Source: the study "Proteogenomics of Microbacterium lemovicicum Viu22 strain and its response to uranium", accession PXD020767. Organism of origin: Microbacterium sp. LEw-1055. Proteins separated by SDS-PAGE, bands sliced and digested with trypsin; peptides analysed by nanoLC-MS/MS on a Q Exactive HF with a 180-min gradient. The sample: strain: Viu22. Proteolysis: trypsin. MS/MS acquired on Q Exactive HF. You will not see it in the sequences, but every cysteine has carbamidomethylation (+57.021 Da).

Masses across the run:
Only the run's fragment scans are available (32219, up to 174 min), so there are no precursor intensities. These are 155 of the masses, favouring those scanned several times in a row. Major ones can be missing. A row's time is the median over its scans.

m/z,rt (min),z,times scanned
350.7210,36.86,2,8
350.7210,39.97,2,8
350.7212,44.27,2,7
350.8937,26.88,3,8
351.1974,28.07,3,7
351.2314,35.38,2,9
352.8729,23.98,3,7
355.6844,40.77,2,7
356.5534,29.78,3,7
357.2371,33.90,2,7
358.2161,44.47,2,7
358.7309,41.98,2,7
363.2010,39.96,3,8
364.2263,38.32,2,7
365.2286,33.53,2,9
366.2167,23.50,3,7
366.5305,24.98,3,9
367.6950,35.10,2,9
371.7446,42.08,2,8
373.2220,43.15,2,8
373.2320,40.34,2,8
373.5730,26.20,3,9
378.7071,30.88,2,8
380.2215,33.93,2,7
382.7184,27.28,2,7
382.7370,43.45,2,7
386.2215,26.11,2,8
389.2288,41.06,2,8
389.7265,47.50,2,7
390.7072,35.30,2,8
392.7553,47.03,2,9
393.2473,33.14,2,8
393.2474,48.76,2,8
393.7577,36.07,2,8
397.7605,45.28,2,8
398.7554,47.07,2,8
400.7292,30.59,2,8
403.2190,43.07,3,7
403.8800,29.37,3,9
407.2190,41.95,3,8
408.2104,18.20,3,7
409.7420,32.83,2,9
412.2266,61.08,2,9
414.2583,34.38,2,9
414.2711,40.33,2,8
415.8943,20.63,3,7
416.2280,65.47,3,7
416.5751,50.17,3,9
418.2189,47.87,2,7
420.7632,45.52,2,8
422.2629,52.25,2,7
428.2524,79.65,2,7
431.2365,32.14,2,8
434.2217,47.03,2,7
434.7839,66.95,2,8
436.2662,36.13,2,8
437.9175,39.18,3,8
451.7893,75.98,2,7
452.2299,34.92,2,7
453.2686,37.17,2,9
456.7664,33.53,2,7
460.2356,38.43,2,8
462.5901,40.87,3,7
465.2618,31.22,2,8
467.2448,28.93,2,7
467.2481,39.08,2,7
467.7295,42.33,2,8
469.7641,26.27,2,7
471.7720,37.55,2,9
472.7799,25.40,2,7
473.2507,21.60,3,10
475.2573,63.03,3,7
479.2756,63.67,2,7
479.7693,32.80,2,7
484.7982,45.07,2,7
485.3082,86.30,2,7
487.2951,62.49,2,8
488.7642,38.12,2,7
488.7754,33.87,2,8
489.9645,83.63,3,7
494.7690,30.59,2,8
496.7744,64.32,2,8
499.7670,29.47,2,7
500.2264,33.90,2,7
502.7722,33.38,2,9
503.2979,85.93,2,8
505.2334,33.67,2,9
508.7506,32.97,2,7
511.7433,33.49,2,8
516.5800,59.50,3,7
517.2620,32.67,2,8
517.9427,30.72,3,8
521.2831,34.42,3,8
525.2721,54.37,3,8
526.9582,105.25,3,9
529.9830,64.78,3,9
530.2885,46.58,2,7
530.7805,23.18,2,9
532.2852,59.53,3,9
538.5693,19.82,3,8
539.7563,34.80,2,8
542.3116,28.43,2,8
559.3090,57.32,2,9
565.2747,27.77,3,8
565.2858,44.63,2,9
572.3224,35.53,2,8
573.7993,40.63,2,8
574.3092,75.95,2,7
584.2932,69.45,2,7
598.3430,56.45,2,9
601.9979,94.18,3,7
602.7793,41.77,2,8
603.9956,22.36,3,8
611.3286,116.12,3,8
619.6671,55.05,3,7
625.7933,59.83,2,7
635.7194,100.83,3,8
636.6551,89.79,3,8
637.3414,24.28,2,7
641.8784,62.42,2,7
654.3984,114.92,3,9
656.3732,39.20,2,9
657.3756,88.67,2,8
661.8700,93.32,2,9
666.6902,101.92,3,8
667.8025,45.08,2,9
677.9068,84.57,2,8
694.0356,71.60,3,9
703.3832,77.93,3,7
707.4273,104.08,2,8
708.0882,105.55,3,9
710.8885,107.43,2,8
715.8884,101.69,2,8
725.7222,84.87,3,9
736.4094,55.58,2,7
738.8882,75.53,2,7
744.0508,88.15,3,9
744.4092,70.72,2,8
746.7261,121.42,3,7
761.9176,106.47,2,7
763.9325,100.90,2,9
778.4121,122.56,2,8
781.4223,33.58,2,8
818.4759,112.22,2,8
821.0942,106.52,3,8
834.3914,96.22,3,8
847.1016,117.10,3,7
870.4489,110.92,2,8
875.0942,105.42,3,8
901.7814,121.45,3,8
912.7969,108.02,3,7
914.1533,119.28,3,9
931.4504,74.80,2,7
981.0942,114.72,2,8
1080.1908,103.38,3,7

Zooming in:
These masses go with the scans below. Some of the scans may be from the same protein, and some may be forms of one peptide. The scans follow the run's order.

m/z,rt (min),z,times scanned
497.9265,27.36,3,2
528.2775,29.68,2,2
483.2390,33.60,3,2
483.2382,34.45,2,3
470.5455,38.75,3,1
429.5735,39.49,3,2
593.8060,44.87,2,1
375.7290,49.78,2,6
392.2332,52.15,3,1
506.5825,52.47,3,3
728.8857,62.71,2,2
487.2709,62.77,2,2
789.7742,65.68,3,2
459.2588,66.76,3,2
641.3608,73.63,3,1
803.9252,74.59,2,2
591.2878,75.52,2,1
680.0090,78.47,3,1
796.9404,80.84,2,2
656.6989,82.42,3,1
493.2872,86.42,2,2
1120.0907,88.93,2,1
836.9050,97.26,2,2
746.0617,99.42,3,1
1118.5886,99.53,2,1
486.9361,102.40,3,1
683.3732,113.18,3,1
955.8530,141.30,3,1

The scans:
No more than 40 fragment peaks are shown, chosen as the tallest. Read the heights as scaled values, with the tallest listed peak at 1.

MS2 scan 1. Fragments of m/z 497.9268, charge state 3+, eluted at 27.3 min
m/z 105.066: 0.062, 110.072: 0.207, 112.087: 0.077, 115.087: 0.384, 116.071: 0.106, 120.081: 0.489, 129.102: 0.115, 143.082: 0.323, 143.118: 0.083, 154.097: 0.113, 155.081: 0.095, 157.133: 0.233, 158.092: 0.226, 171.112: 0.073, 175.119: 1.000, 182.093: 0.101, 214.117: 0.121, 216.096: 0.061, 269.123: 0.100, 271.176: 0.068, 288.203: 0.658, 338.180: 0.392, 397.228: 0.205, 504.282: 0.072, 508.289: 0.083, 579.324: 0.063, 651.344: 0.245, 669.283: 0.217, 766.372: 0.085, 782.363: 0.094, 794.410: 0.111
Match: no reliable match

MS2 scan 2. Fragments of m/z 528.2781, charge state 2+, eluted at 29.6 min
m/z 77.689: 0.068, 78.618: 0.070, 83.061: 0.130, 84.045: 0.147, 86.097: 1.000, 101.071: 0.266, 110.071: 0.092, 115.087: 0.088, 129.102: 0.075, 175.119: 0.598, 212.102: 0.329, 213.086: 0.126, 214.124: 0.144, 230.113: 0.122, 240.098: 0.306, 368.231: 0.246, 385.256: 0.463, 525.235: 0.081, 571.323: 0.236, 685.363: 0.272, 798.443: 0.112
Match: QELNGEPIR, 0.98
Assigned peaks: 175.119 y1, 385.256 y3, 571.323 y5, 685.363 y6, 798.443 y7, 368.231 y3-NH3, 240.098 b2-H2O, 525.235 b5-NH3, 101.071 a1, 230.113 a2, 84.045 imm. E-H2O, 86.097 imm. L/I

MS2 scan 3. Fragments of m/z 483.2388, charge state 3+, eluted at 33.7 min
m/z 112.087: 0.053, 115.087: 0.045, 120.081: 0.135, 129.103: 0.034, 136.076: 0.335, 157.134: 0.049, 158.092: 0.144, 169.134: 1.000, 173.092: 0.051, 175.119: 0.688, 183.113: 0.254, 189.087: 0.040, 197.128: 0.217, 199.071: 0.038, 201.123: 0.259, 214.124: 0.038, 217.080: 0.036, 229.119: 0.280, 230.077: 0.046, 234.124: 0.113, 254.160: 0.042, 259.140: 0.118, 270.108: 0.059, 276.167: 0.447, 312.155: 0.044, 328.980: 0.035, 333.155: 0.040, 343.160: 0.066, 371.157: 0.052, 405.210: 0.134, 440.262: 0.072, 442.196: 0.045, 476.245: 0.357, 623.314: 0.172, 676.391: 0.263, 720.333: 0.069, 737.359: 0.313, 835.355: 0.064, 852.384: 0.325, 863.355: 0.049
Match: YYRLDNFAETR, 0.99
Assigned peaks: 175.119 y1, 276.167 y2, 405.210 y3, 476.245 y4, 623.314 y5, 737.359 y6, 852.384 y7, 158.092 y1-NH3, 259.140 y2-NH3, 720.333 y6-NH3, 835.355 y7-NH3, 201.123 int(LD-CO), 229.119 int(LD), 230.077 int(DN), 333.155 int(NFA), 343.160 int(LDN), 112.087 imm. R-NH3, 120.081 imm. F, 136.076 imm. Y

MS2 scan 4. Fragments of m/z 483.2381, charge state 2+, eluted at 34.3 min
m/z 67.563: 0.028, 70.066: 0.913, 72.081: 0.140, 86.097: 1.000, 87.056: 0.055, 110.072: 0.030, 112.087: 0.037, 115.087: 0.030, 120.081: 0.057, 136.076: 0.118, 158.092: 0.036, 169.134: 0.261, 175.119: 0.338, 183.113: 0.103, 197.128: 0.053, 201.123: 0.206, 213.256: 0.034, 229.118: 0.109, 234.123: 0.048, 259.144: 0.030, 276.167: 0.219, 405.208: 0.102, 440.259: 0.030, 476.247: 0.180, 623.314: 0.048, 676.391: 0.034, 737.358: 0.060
Compared with scan 3, this peptide measures about 482.23 Da lighter. Recurring here: that scan's y1, y2, y3, y4, y5 and y6.
Match: LDNFAETR, 0.99
Assigned peaks: 175.119 y1, 276.167 y2, 405.208 y3, 476.247 y4, 623.314 y5, 737.358 y6, 229.118 b2, 158.092 y1-NH3, 201.123 a2, 86.097 imm. L/I, 87.056 imm. N, 112.087 imm. R-NH3, 120.081 imm. F

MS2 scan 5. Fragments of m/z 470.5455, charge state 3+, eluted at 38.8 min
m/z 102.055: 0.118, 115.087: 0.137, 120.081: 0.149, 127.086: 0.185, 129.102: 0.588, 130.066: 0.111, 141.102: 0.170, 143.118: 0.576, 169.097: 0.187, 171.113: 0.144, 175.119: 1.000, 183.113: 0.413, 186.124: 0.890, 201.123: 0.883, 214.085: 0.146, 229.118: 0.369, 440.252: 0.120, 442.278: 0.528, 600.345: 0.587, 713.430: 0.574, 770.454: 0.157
Match: no confident match

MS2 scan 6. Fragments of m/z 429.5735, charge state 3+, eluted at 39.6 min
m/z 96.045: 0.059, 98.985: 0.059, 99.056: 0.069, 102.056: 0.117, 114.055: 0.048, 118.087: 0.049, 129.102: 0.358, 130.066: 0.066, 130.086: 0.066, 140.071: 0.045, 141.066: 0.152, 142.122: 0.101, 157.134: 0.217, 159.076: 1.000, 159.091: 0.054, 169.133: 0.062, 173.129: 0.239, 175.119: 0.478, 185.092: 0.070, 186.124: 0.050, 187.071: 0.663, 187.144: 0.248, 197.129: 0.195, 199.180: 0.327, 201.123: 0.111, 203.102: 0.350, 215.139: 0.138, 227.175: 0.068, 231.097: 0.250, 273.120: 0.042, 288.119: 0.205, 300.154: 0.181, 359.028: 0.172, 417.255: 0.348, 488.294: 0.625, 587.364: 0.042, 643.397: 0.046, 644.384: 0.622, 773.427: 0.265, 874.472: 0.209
Match: DALLTEGVAGGKR, 0.99
Assigned peaks: 175.119 y1, 417.255 y4, 488.294 y5, 587.364 y6, 644.384 y7, 773.427 y8, 874.472 y9, 187.071 b2, 300.154 b3, 159.076 a2, 186.124 int(GK), 187.144 int(LT-CO), 197.129 int(LT-H2O), 199.180 int(LL-CO), 203.102 int(TE-CO), 215.139 int(LT), 227.175 int(LL), 231.097 int(TE), 288.119 int(TEG), 102.056 imm. E

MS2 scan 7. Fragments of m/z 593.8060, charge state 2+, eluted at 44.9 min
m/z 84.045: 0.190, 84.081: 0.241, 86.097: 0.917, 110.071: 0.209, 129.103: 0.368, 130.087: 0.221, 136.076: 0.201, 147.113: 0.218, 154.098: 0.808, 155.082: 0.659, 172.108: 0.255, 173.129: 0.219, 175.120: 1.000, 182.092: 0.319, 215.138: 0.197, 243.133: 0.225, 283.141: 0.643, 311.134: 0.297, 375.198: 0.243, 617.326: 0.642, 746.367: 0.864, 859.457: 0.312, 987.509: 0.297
Match: QAGALELEAER, 0.99
Assigned peaks: 175.120 y1, 375.198 y3, 617.326 y5, 746.367 y6, 859.457 y7, 987.509 y9, 182.092 b2-H2O, 311.134 b4-NH3, 172.108 a2, 215.138 int(LE-CO), 243.133 int(LE), 84.045 imm. E-H2O, 86.097 imm. L/I

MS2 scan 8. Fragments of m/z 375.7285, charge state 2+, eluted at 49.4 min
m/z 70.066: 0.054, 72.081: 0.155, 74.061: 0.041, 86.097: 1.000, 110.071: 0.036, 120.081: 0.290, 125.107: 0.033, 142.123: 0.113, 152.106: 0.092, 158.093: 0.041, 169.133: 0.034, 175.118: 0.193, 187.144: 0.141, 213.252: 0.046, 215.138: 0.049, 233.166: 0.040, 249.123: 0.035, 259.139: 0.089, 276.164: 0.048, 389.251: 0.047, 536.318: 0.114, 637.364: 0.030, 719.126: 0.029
Match: unassigned

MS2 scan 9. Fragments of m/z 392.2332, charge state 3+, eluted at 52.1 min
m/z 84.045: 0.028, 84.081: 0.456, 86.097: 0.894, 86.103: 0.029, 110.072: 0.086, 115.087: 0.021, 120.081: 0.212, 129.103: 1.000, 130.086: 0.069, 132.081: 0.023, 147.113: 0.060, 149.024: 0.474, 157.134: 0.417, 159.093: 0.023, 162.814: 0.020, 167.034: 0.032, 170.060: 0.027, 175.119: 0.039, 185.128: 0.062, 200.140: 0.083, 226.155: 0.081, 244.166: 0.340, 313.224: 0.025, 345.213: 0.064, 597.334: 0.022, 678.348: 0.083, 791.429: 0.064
Match: ALAKLDAFTPK, 0.99
Assigned peaks: 147.113 y1, 244.166 y2, 345.213 y3, 678.348 y6, 791.429 y7, 185.128 b2, 129.103 y1-H2O, 130.086 y1-NH3, 226.155 y2-H2O, 157.134 a2, 200.140 int(AK), 313.224 int(LAK), 84.081 imm. K-NH3, 86.097 imm. L/I, 120.081 imm. F

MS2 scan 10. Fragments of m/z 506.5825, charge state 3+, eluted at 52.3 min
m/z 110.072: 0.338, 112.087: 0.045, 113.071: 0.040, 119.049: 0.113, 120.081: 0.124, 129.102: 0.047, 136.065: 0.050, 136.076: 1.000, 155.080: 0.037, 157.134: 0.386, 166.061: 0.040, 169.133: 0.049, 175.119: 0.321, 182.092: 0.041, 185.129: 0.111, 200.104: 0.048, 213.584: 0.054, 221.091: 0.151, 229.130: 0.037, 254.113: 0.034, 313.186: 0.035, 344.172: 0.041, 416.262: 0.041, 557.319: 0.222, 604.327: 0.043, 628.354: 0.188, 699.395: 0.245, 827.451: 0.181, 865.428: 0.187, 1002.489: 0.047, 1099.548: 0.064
Match: YGTPPHGGFGMGLAR, 0.99
Assigned peaks: 175.119 y1, 416.262 y4, 604.327 y6, 865.428 y9, 1002.489 y10, 1099.548 y11, 221.091 b2, 229.130 y2-NH3, 110.072 imm. H, 112.087 imm. R-NH3, 120.081 imm. F, 136.076 imm. Y
Another precursor seems to contribute: AIQAAPVWR [z=2] - 185.129 b2, 313.186 b3, 557.319 y4, 628.354 y5, 699.395 y6, 827.451 y7

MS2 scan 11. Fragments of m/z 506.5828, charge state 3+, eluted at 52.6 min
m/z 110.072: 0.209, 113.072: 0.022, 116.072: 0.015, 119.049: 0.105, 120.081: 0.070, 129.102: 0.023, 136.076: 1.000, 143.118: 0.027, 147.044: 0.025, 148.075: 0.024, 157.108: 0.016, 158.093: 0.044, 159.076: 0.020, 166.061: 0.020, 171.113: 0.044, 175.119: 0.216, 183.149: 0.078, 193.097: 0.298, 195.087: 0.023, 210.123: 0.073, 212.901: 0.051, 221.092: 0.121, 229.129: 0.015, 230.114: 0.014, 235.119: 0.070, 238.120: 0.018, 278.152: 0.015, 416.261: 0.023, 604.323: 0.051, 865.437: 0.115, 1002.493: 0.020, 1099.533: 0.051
Same precursor as scan 10 and at about the same time. Shared peaks include that scan's b2, y1, y4, y6, y9 and y10.
Match: YGTPPHGGFGMGLAR, 0.99
Assigned peaks: 175.119 y1, 416.261 y4, 604.323 y6, 865.437 y9, 1002.493 y10, 221.092 b2, 157.108 y1-H2O, 158.093 y1-NH3, 229.129 y2-NH3, 193.097 a2, 143.118 int(GL-CO), 159.076 int(GT), 171.113 int(GL), 195.087 int(HG), 235.119 int(PH), 110.072 imm. H, 120.081 imm. F, 136.076 imm. Y

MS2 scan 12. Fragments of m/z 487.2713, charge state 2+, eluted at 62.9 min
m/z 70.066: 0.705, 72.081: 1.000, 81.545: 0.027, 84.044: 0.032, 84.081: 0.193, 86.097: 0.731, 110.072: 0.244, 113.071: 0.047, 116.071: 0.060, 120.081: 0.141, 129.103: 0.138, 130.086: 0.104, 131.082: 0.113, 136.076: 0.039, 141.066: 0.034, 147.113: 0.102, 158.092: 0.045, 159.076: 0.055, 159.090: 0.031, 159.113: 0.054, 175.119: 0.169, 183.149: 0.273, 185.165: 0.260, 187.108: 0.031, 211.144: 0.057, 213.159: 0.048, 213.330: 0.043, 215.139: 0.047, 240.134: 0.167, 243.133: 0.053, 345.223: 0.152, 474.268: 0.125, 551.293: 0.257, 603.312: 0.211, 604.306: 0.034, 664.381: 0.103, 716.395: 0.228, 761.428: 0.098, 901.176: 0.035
Match: ASVLEELGR, 0.99
Assigned peaks: 175.119 y1, 345.223 y3, 474.268 y4, 603.312 y5, 716.395 y6, 159.076 b2, 158.092 y1-NH3, 141.066 b2-H2O, 240.134 b3-H2O, 131.082 a2, 159.113 int(SV-CO), 185.165 int(VL-CO), 187.108 int(SV), 213.159 int(VL), 215.139 int(LE-CO), 243.133 int(LE), 72.081 imm. V, 84.044 imm. E-H2O, 86.097 imm. L/I

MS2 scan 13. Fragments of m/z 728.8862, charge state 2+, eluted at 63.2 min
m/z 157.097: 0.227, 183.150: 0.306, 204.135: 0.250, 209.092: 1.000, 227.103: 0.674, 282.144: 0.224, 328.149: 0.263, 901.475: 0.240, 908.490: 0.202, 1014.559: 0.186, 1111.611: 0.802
Match: [+42.0106]-TTTPIDLTRPDGK, 0.90
Assigned peaks: 204.135 y2, 901.475 y8, 1014.559 y9, 1111.611 y10, 227.103 b2-H2O, 328.149 b3-H2O

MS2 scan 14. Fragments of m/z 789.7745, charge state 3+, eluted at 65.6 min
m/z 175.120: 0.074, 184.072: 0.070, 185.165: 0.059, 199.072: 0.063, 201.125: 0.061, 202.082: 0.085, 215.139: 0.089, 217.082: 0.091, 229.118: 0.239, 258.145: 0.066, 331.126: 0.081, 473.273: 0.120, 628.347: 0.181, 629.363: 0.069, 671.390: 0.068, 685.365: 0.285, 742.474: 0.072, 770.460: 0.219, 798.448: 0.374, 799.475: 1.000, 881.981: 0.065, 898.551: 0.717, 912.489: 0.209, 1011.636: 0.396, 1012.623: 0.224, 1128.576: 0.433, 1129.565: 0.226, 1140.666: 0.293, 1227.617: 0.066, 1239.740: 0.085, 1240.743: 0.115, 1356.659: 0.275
Match: AERGTLGINSEVEIVGLRPTQK, 0.99
Assigned peaks: 473.273 y4, 629.363 y5, 799.475 y7, 898.551 y8, 1011.636 y9, 1140.666 y10, 1239.740 y11, 628.347 b6, 685.365 b7, 798.448 b8, 912.489 b9, 1128.576 b11, 1227.617 b12, 1356.659 b13, 258.145 y2-NH3, 184.072 int(NS-H2O), 199.072 int(SE-H2O), 201.125 int(EV-CO), 202.082 int(NS), 215.139 int(TL), 217.082 int(SE), 229.118 int(EV), 331.126 int(NSE), 1240.743 y11 iso1

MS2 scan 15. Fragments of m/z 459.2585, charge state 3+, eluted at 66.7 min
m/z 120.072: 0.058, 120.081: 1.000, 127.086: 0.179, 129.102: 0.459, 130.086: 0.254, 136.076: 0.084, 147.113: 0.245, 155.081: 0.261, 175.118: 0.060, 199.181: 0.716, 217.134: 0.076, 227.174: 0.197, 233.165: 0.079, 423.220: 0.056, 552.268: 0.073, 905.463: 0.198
Match: LLFPGPAKEFEK, 0.90
Assigned peaks: 147.113 y1, 423.220 y3, 552.268 y4, 905.463 y8, 227.174 b2, 129.102 y1-H2O, 130.086 y1-NH3, 199.181 a2, 127.086 int(PG-CO), 155.081 int(PG), 120.081 imm. F

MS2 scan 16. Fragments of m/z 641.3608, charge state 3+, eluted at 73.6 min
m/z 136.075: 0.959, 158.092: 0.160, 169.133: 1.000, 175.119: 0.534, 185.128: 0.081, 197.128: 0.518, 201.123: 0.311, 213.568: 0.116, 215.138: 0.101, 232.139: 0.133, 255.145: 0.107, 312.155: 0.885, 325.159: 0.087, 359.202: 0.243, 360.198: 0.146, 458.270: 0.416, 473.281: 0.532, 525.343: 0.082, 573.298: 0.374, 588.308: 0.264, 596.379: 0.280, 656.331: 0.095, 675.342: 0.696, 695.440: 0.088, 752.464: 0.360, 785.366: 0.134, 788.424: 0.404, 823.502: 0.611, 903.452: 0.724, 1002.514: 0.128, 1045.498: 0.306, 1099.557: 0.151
Match: KPVTVAVGAPVDLSDLQGR, 0.99
Assigned peaks: 175.119 y1, 232.139 y2, 360.198 y3, 473.281 y4, 588.308 y5, 675.342 y6, 788.424 y7, 903.452 y8, 1002.514 y9, 1099.557 y10, 525.343 b5, 596.379 b6, 695.440 b7, 752.464 b8, 823.502 b9, 158.092 y1-NH3, 169.133 int(PV-CO), 197.128 int(PV), 201.123 int(VT), 312.155 int(PVD)

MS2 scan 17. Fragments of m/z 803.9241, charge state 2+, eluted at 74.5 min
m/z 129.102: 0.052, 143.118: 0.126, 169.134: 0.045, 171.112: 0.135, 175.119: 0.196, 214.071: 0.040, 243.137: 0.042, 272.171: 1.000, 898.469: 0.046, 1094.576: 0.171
Match: GGVGLEPVALTPEDPR, 0.90
Assigned peaks: 175.119 y1, 272.171 y2, 898.469 y8, 1094.576 y10, 143.118 int(GL-CO), 171.112 int(GL)

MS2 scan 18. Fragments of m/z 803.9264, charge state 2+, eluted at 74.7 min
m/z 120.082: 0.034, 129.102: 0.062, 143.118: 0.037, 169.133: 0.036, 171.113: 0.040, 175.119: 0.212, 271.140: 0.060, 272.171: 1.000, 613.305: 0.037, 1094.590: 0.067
The same precursor as scan 17 and at about the same time. Shared peaks include that scan's y1, y2 and y10.
Match: GGVGLEPVALTPEDPR, 0.90
Assigned peaks: 175.119 y1, 272.171 y2, 1094.590 y10, 271.140 b4, 143.118 int(GL-CO), 171.113 int(GL)

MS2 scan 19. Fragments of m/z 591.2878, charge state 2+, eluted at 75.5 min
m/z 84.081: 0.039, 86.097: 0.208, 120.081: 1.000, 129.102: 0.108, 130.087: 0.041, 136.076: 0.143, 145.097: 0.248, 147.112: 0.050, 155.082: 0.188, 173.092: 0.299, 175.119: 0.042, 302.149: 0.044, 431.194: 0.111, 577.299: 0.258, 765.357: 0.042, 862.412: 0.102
Match: TAFPGMPGFEK, 0.99
Assigned peaks: 147.112 y1, 577.299 y5, 765.357 y7, 862.412 y8, 173.092 b2, 129.102 y1-H2O, 130.087 y1-NH3, 155.082 b2-H2O, 302.149 b3-H2O, 145.097 a2, 431.194 int(PGFE), 84.081 imm. K-NH3, 120.081 imm. F

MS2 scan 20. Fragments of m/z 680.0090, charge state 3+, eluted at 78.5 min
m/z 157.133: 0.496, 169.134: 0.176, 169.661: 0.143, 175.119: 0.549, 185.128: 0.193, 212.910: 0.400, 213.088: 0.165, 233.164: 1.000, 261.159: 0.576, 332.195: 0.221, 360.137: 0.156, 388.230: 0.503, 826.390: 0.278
Match: IFALETEIASHHWDNVR, 0.90
Assigned peaks: 175.119 y1, 388.230 y3, 826.390 y6, 261.159 b2, 332.195 b3, 233.164 a2, 157.133 int(AL-CO), 185.128 int(AL), 360.137 int(ETE)

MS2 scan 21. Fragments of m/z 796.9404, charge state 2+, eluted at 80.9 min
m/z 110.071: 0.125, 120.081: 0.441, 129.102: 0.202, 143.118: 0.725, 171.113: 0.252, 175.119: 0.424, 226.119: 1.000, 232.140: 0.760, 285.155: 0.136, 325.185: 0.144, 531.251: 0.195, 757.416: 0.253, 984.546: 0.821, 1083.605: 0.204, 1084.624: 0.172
Match: GINPQVGAVLLSPDGR, 0.99
Assigned peaks: 175.119 y1, 232.140 y2, 531.251 y5, 757.416 y7, 984.546 y10, 1083.605 y11, 171.113 b2, 285.155 b3, 143.118 a2, 226.119 int(PQ), 325.185 int(INP)

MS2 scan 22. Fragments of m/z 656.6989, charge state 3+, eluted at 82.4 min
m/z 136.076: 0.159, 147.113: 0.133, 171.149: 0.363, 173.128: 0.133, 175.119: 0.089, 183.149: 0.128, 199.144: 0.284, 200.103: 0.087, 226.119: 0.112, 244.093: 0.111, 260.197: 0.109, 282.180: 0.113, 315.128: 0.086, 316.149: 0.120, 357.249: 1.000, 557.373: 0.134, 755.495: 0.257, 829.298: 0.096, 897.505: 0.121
Match: AATAQDAAAAGDVVVVTVPLK isolated at M+1, 0.90
Assigned peaks: 147.113 y1, 260.197 y2, 357.249 y3, 557.373 y5, 755.495 y7, 226.119 b3-H2O, 171.149 int(VV-CO), 199.144 int(VV), 200.103 int(AQ), 244.093 int(QD), 315.128 int(AQD)

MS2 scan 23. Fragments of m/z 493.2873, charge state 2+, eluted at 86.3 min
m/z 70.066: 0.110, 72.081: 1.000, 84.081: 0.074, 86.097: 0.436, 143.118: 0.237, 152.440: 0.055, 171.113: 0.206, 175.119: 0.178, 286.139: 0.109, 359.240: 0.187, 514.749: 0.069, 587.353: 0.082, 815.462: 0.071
Match: VADILDALR, 0.99
Assigned peaks: 175.119 y1, 359.240 y3, 587.353 y5, 815.462 y7, 171.113 b2, 286.139 b3, 143.118 a2, 72.081 imm. V, 86.097 imm. L/I

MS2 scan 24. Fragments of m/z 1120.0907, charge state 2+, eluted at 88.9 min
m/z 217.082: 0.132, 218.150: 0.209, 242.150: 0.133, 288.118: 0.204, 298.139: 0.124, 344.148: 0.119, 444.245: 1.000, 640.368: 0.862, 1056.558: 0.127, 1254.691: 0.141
Match: LQSEAIDEVVVTDTVPVPEAK, 0.90
Assigned peaks: 218.150 y2, 444.245 y4, 640.368 y6, 1056.558 y10, 1254.691 y12, 242.150 b2, 217.082 int(SE), 288.118 int(SEA), 298.139 int(PEA), 344.148 int(DEV)

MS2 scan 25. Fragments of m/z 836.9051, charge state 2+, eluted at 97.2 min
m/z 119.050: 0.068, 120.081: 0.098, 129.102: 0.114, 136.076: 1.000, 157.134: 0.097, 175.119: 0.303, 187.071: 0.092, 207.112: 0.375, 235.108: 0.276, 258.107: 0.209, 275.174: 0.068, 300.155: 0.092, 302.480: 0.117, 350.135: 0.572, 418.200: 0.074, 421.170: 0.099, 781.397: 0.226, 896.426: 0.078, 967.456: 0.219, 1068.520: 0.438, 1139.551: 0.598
Match: YADALATADNIMTFR, 0.99
Assigned peaks: 175.119 y1, 781.397 y6, 896.426 y7, 967.456 y8, 1068.520 y9, 1139.551 y10, 235.108 b2, 350.135 b3, 421.170 b4, 207.112 a2, 187.071 int(AD), 258.107 int(ADA), 300.155 int(DAL), 120.081 imm. F, 136.076 imm. Y

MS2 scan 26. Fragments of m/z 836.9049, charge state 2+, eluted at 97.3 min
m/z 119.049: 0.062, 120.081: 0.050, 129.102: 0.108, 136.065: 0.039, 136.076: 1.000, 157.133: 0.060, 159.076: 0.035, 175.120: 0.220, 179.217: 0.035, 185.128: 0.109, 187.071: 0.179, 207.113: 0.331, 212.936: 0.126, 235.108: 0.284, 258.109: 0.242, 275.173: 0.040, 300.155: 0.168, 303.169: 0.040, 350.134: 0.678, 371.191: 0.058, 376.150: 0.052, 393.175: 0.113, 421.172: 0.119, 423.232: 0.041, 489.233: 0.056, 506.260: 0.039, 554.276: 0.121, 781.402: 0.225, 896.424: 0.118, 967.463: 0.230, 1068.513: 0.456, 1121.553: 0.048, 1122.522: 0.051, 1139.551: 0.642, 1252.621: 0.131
The same precursor as scan 25 and at about the same time. Recurring here: that scan's b3, b4, y1, y6, y7, y8, y9 and y10.
Match: YADALATADNIMTFR, 0.99
Assigned peaks: 175.120 y1, 423.232 y3, 554.276 y4, 781.402 y6, 896.424 y7, 967.463 y8, 1068.513 y9, 1139.551 y10, 1252.621 y11, 235.108 b2, 350.134 b3, 421.172 b4, 1121.553 y10-H2O, 1122.522 y10-NH3, 207.113 a2, 393.175 a4, 157.133 int(AL-CO), 159.076 int(AD-CO), 185.128 int(AL), 187.071 int(AD), 258.109 int(ADA), 300.155 int(DAL), 371.191 int(ADAL), 120.081 imm. F, 136.076 imm. Y

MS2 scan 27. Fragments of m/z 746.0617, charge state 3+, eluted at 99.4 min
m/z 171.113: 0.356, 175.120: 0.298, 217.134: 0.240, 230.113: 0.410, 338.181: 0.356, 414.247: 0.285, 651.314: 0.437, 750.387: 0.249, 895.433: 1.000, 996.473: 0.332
Match: GLTQITLGNTQITPFPSEYR, 0.90
Assigned peaks: 175.120 y1, 338.181 y2, 651.314 y5, 895.433 y7, 996.473 y8, 171.113 b2, 230.113 int(TQ)

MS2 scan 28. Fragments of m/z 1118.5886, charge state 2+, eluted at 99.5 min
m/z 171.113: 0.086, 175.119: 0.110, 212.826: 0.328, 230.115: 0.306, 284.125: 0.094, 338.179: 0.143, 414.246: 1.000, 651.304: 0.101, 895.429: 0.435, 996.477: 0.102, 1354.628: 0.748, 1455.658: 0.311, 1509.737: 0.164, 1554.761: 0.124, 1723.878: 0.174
Same neutral mass as scan 27, at another charge and at about the same time. Recurring here: that scan's b2, y1, y2, y5, y7 and y8.
Match: GLTQITLGNTQITPFPSEYR, 0.90
Assigned peaks: 175.119 y1, 338.179 y2, 651.304 y5, 895.429 y7, 996.477 y8, 1509.737 y13, 1723.878 y15, 171.113 b2

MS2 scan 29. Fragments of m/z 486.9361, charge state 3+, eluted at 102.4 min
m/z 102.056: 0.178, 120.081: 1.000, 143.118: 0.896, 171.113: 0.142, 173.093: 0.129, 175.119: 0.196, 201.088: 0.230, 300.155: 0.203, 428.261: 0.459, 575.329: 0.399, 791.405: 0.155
Match: GLAEVVVSEFGPVR, 0.90
Assigned peaks: 175.119 y1, 428.261 y4, 575.329 y5, 791.405 y7, 171.113 b2, 143.118 a2, 173.093 int(AE-CO), 201.088 int(AE), 300.155 int(AEV), 102.056 imm. E, 120.081 imm. F

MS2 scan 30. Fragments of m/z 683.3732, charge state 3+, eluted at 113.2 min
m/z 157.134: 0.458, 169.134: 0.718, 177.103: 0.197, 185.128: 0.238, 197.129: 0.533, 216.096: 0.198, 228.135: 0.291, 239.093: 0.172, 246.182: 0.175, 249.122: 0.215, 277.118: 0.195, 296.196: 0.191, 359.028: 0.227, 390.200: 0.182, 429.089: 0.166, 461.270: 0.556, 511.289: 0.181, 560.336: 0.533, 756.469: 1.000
Match: LATFFELVQQDPVVSQVK, 0.90
Assigned peaks: 246.182 y2, 461.270 y4, 560.336 y5, 756.469 y7, 185.128 b2, 157.134 a2, 169.134 int(PV-CO), 197.129 int(PV), 216.096 int(SQ), 228.135 int(VQ), 249.122 int(TF), 277.118 int(FE), 296.196 int(PVV), 390.200 int(FEL), 511.289 int(PVVSQ)

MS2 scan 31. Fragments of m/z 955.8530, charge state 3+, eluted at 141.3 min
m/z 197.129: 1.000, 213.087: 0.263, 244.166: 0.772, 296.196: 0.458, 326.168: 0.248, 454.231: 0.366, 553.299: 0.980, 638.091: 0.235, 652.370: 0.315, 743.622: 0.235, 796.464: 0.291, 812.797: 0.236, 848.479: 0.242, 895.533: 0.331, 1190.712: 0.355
Match: GFQQGIFVAEEIAGLDPVVVPDLQVPK, 0.60
Assigned peaks: 244.166 y2, 796.464 y7, 895.533 y8, 1190.712 y11, 296.196 int(PVV), 326.168 int(LDP), 454.231 int(PDLQ), 553.299 int(PDLQV)

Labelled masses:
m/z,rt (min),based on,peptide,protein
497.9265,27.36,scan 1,no label,-
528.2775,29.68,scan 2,QELNGEPIR,SDR family oxidoreductase (A0ACD4B2B6)
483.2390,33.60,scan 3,YYRLDNFAETR,a variant or close relative of Peptidase M13 (A0A147F9H0)
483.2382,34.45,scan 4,LDNFAETR,a variant or close relative of Peptidase M13 (A0A147F9H0)
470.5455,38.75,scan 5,no label,-
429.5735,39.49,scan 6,DALLTEGVAGGKR,-
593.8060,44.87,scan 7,QAGALELEAER,-
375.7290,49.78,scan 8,no label,-
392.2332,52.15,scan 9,ALAKLDAFTPK,Peptidase M13 (A0A147F9H0)
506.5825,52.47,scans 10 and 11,YGTPPHGGFGMGLAR,-
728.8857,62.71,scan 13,[+42.0106]-TTTPIDLTRPDGK,-
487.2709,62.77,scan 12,ASVLEELGR,-
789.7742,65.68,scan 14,AERGTLGINSEVEIVGLRPTQK,-
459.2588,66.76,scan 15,LLFPGPAKEFEK,-
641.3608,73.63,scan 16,KPVTVAVGAPVDLSDLQGR,-
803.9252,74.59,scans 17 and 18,GGVGLEPVALTPEDPR,-
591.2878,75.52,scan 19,TAFPGMPGFEK,-
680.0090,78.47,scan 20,IFALETEIASHHWDNVR,-
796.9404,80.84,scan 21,GINPQVGAVLLSPDGR,-
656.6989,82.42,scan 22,AATAQDAAAAGDVVVVTVPLK isolated at M+1,-
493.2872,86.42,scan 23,VADILDALR,-
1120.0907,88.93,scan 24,LQSEAIDEVVVTDTVPVPEAK,-
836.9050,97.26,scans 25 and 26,YADALATADNIMTFR,-
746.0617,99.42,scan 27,GLTQITLGNTQITPFPSEYR,-
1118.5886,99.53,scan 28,GLTQITLGNTQITPFPSEYR,-
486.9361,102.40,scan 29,GLAEVVVSEFGPVR,-
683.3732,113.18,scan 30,LATFFELVQQDPVVSQVK,a variant or close relative of Glycogen operon protein GlgX homolog (A0A4Y3QN28)
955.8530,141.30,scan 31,GFQQGIFVAEEIAGLDPVVVPDLQVPK (uncertain),-

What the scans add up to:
- Scans 3, 4 and 9: 3 peptides of Peptidase M13 (RSA3_06135, A0A147F9H0, Microbacterium testaceum) or of its close relatives.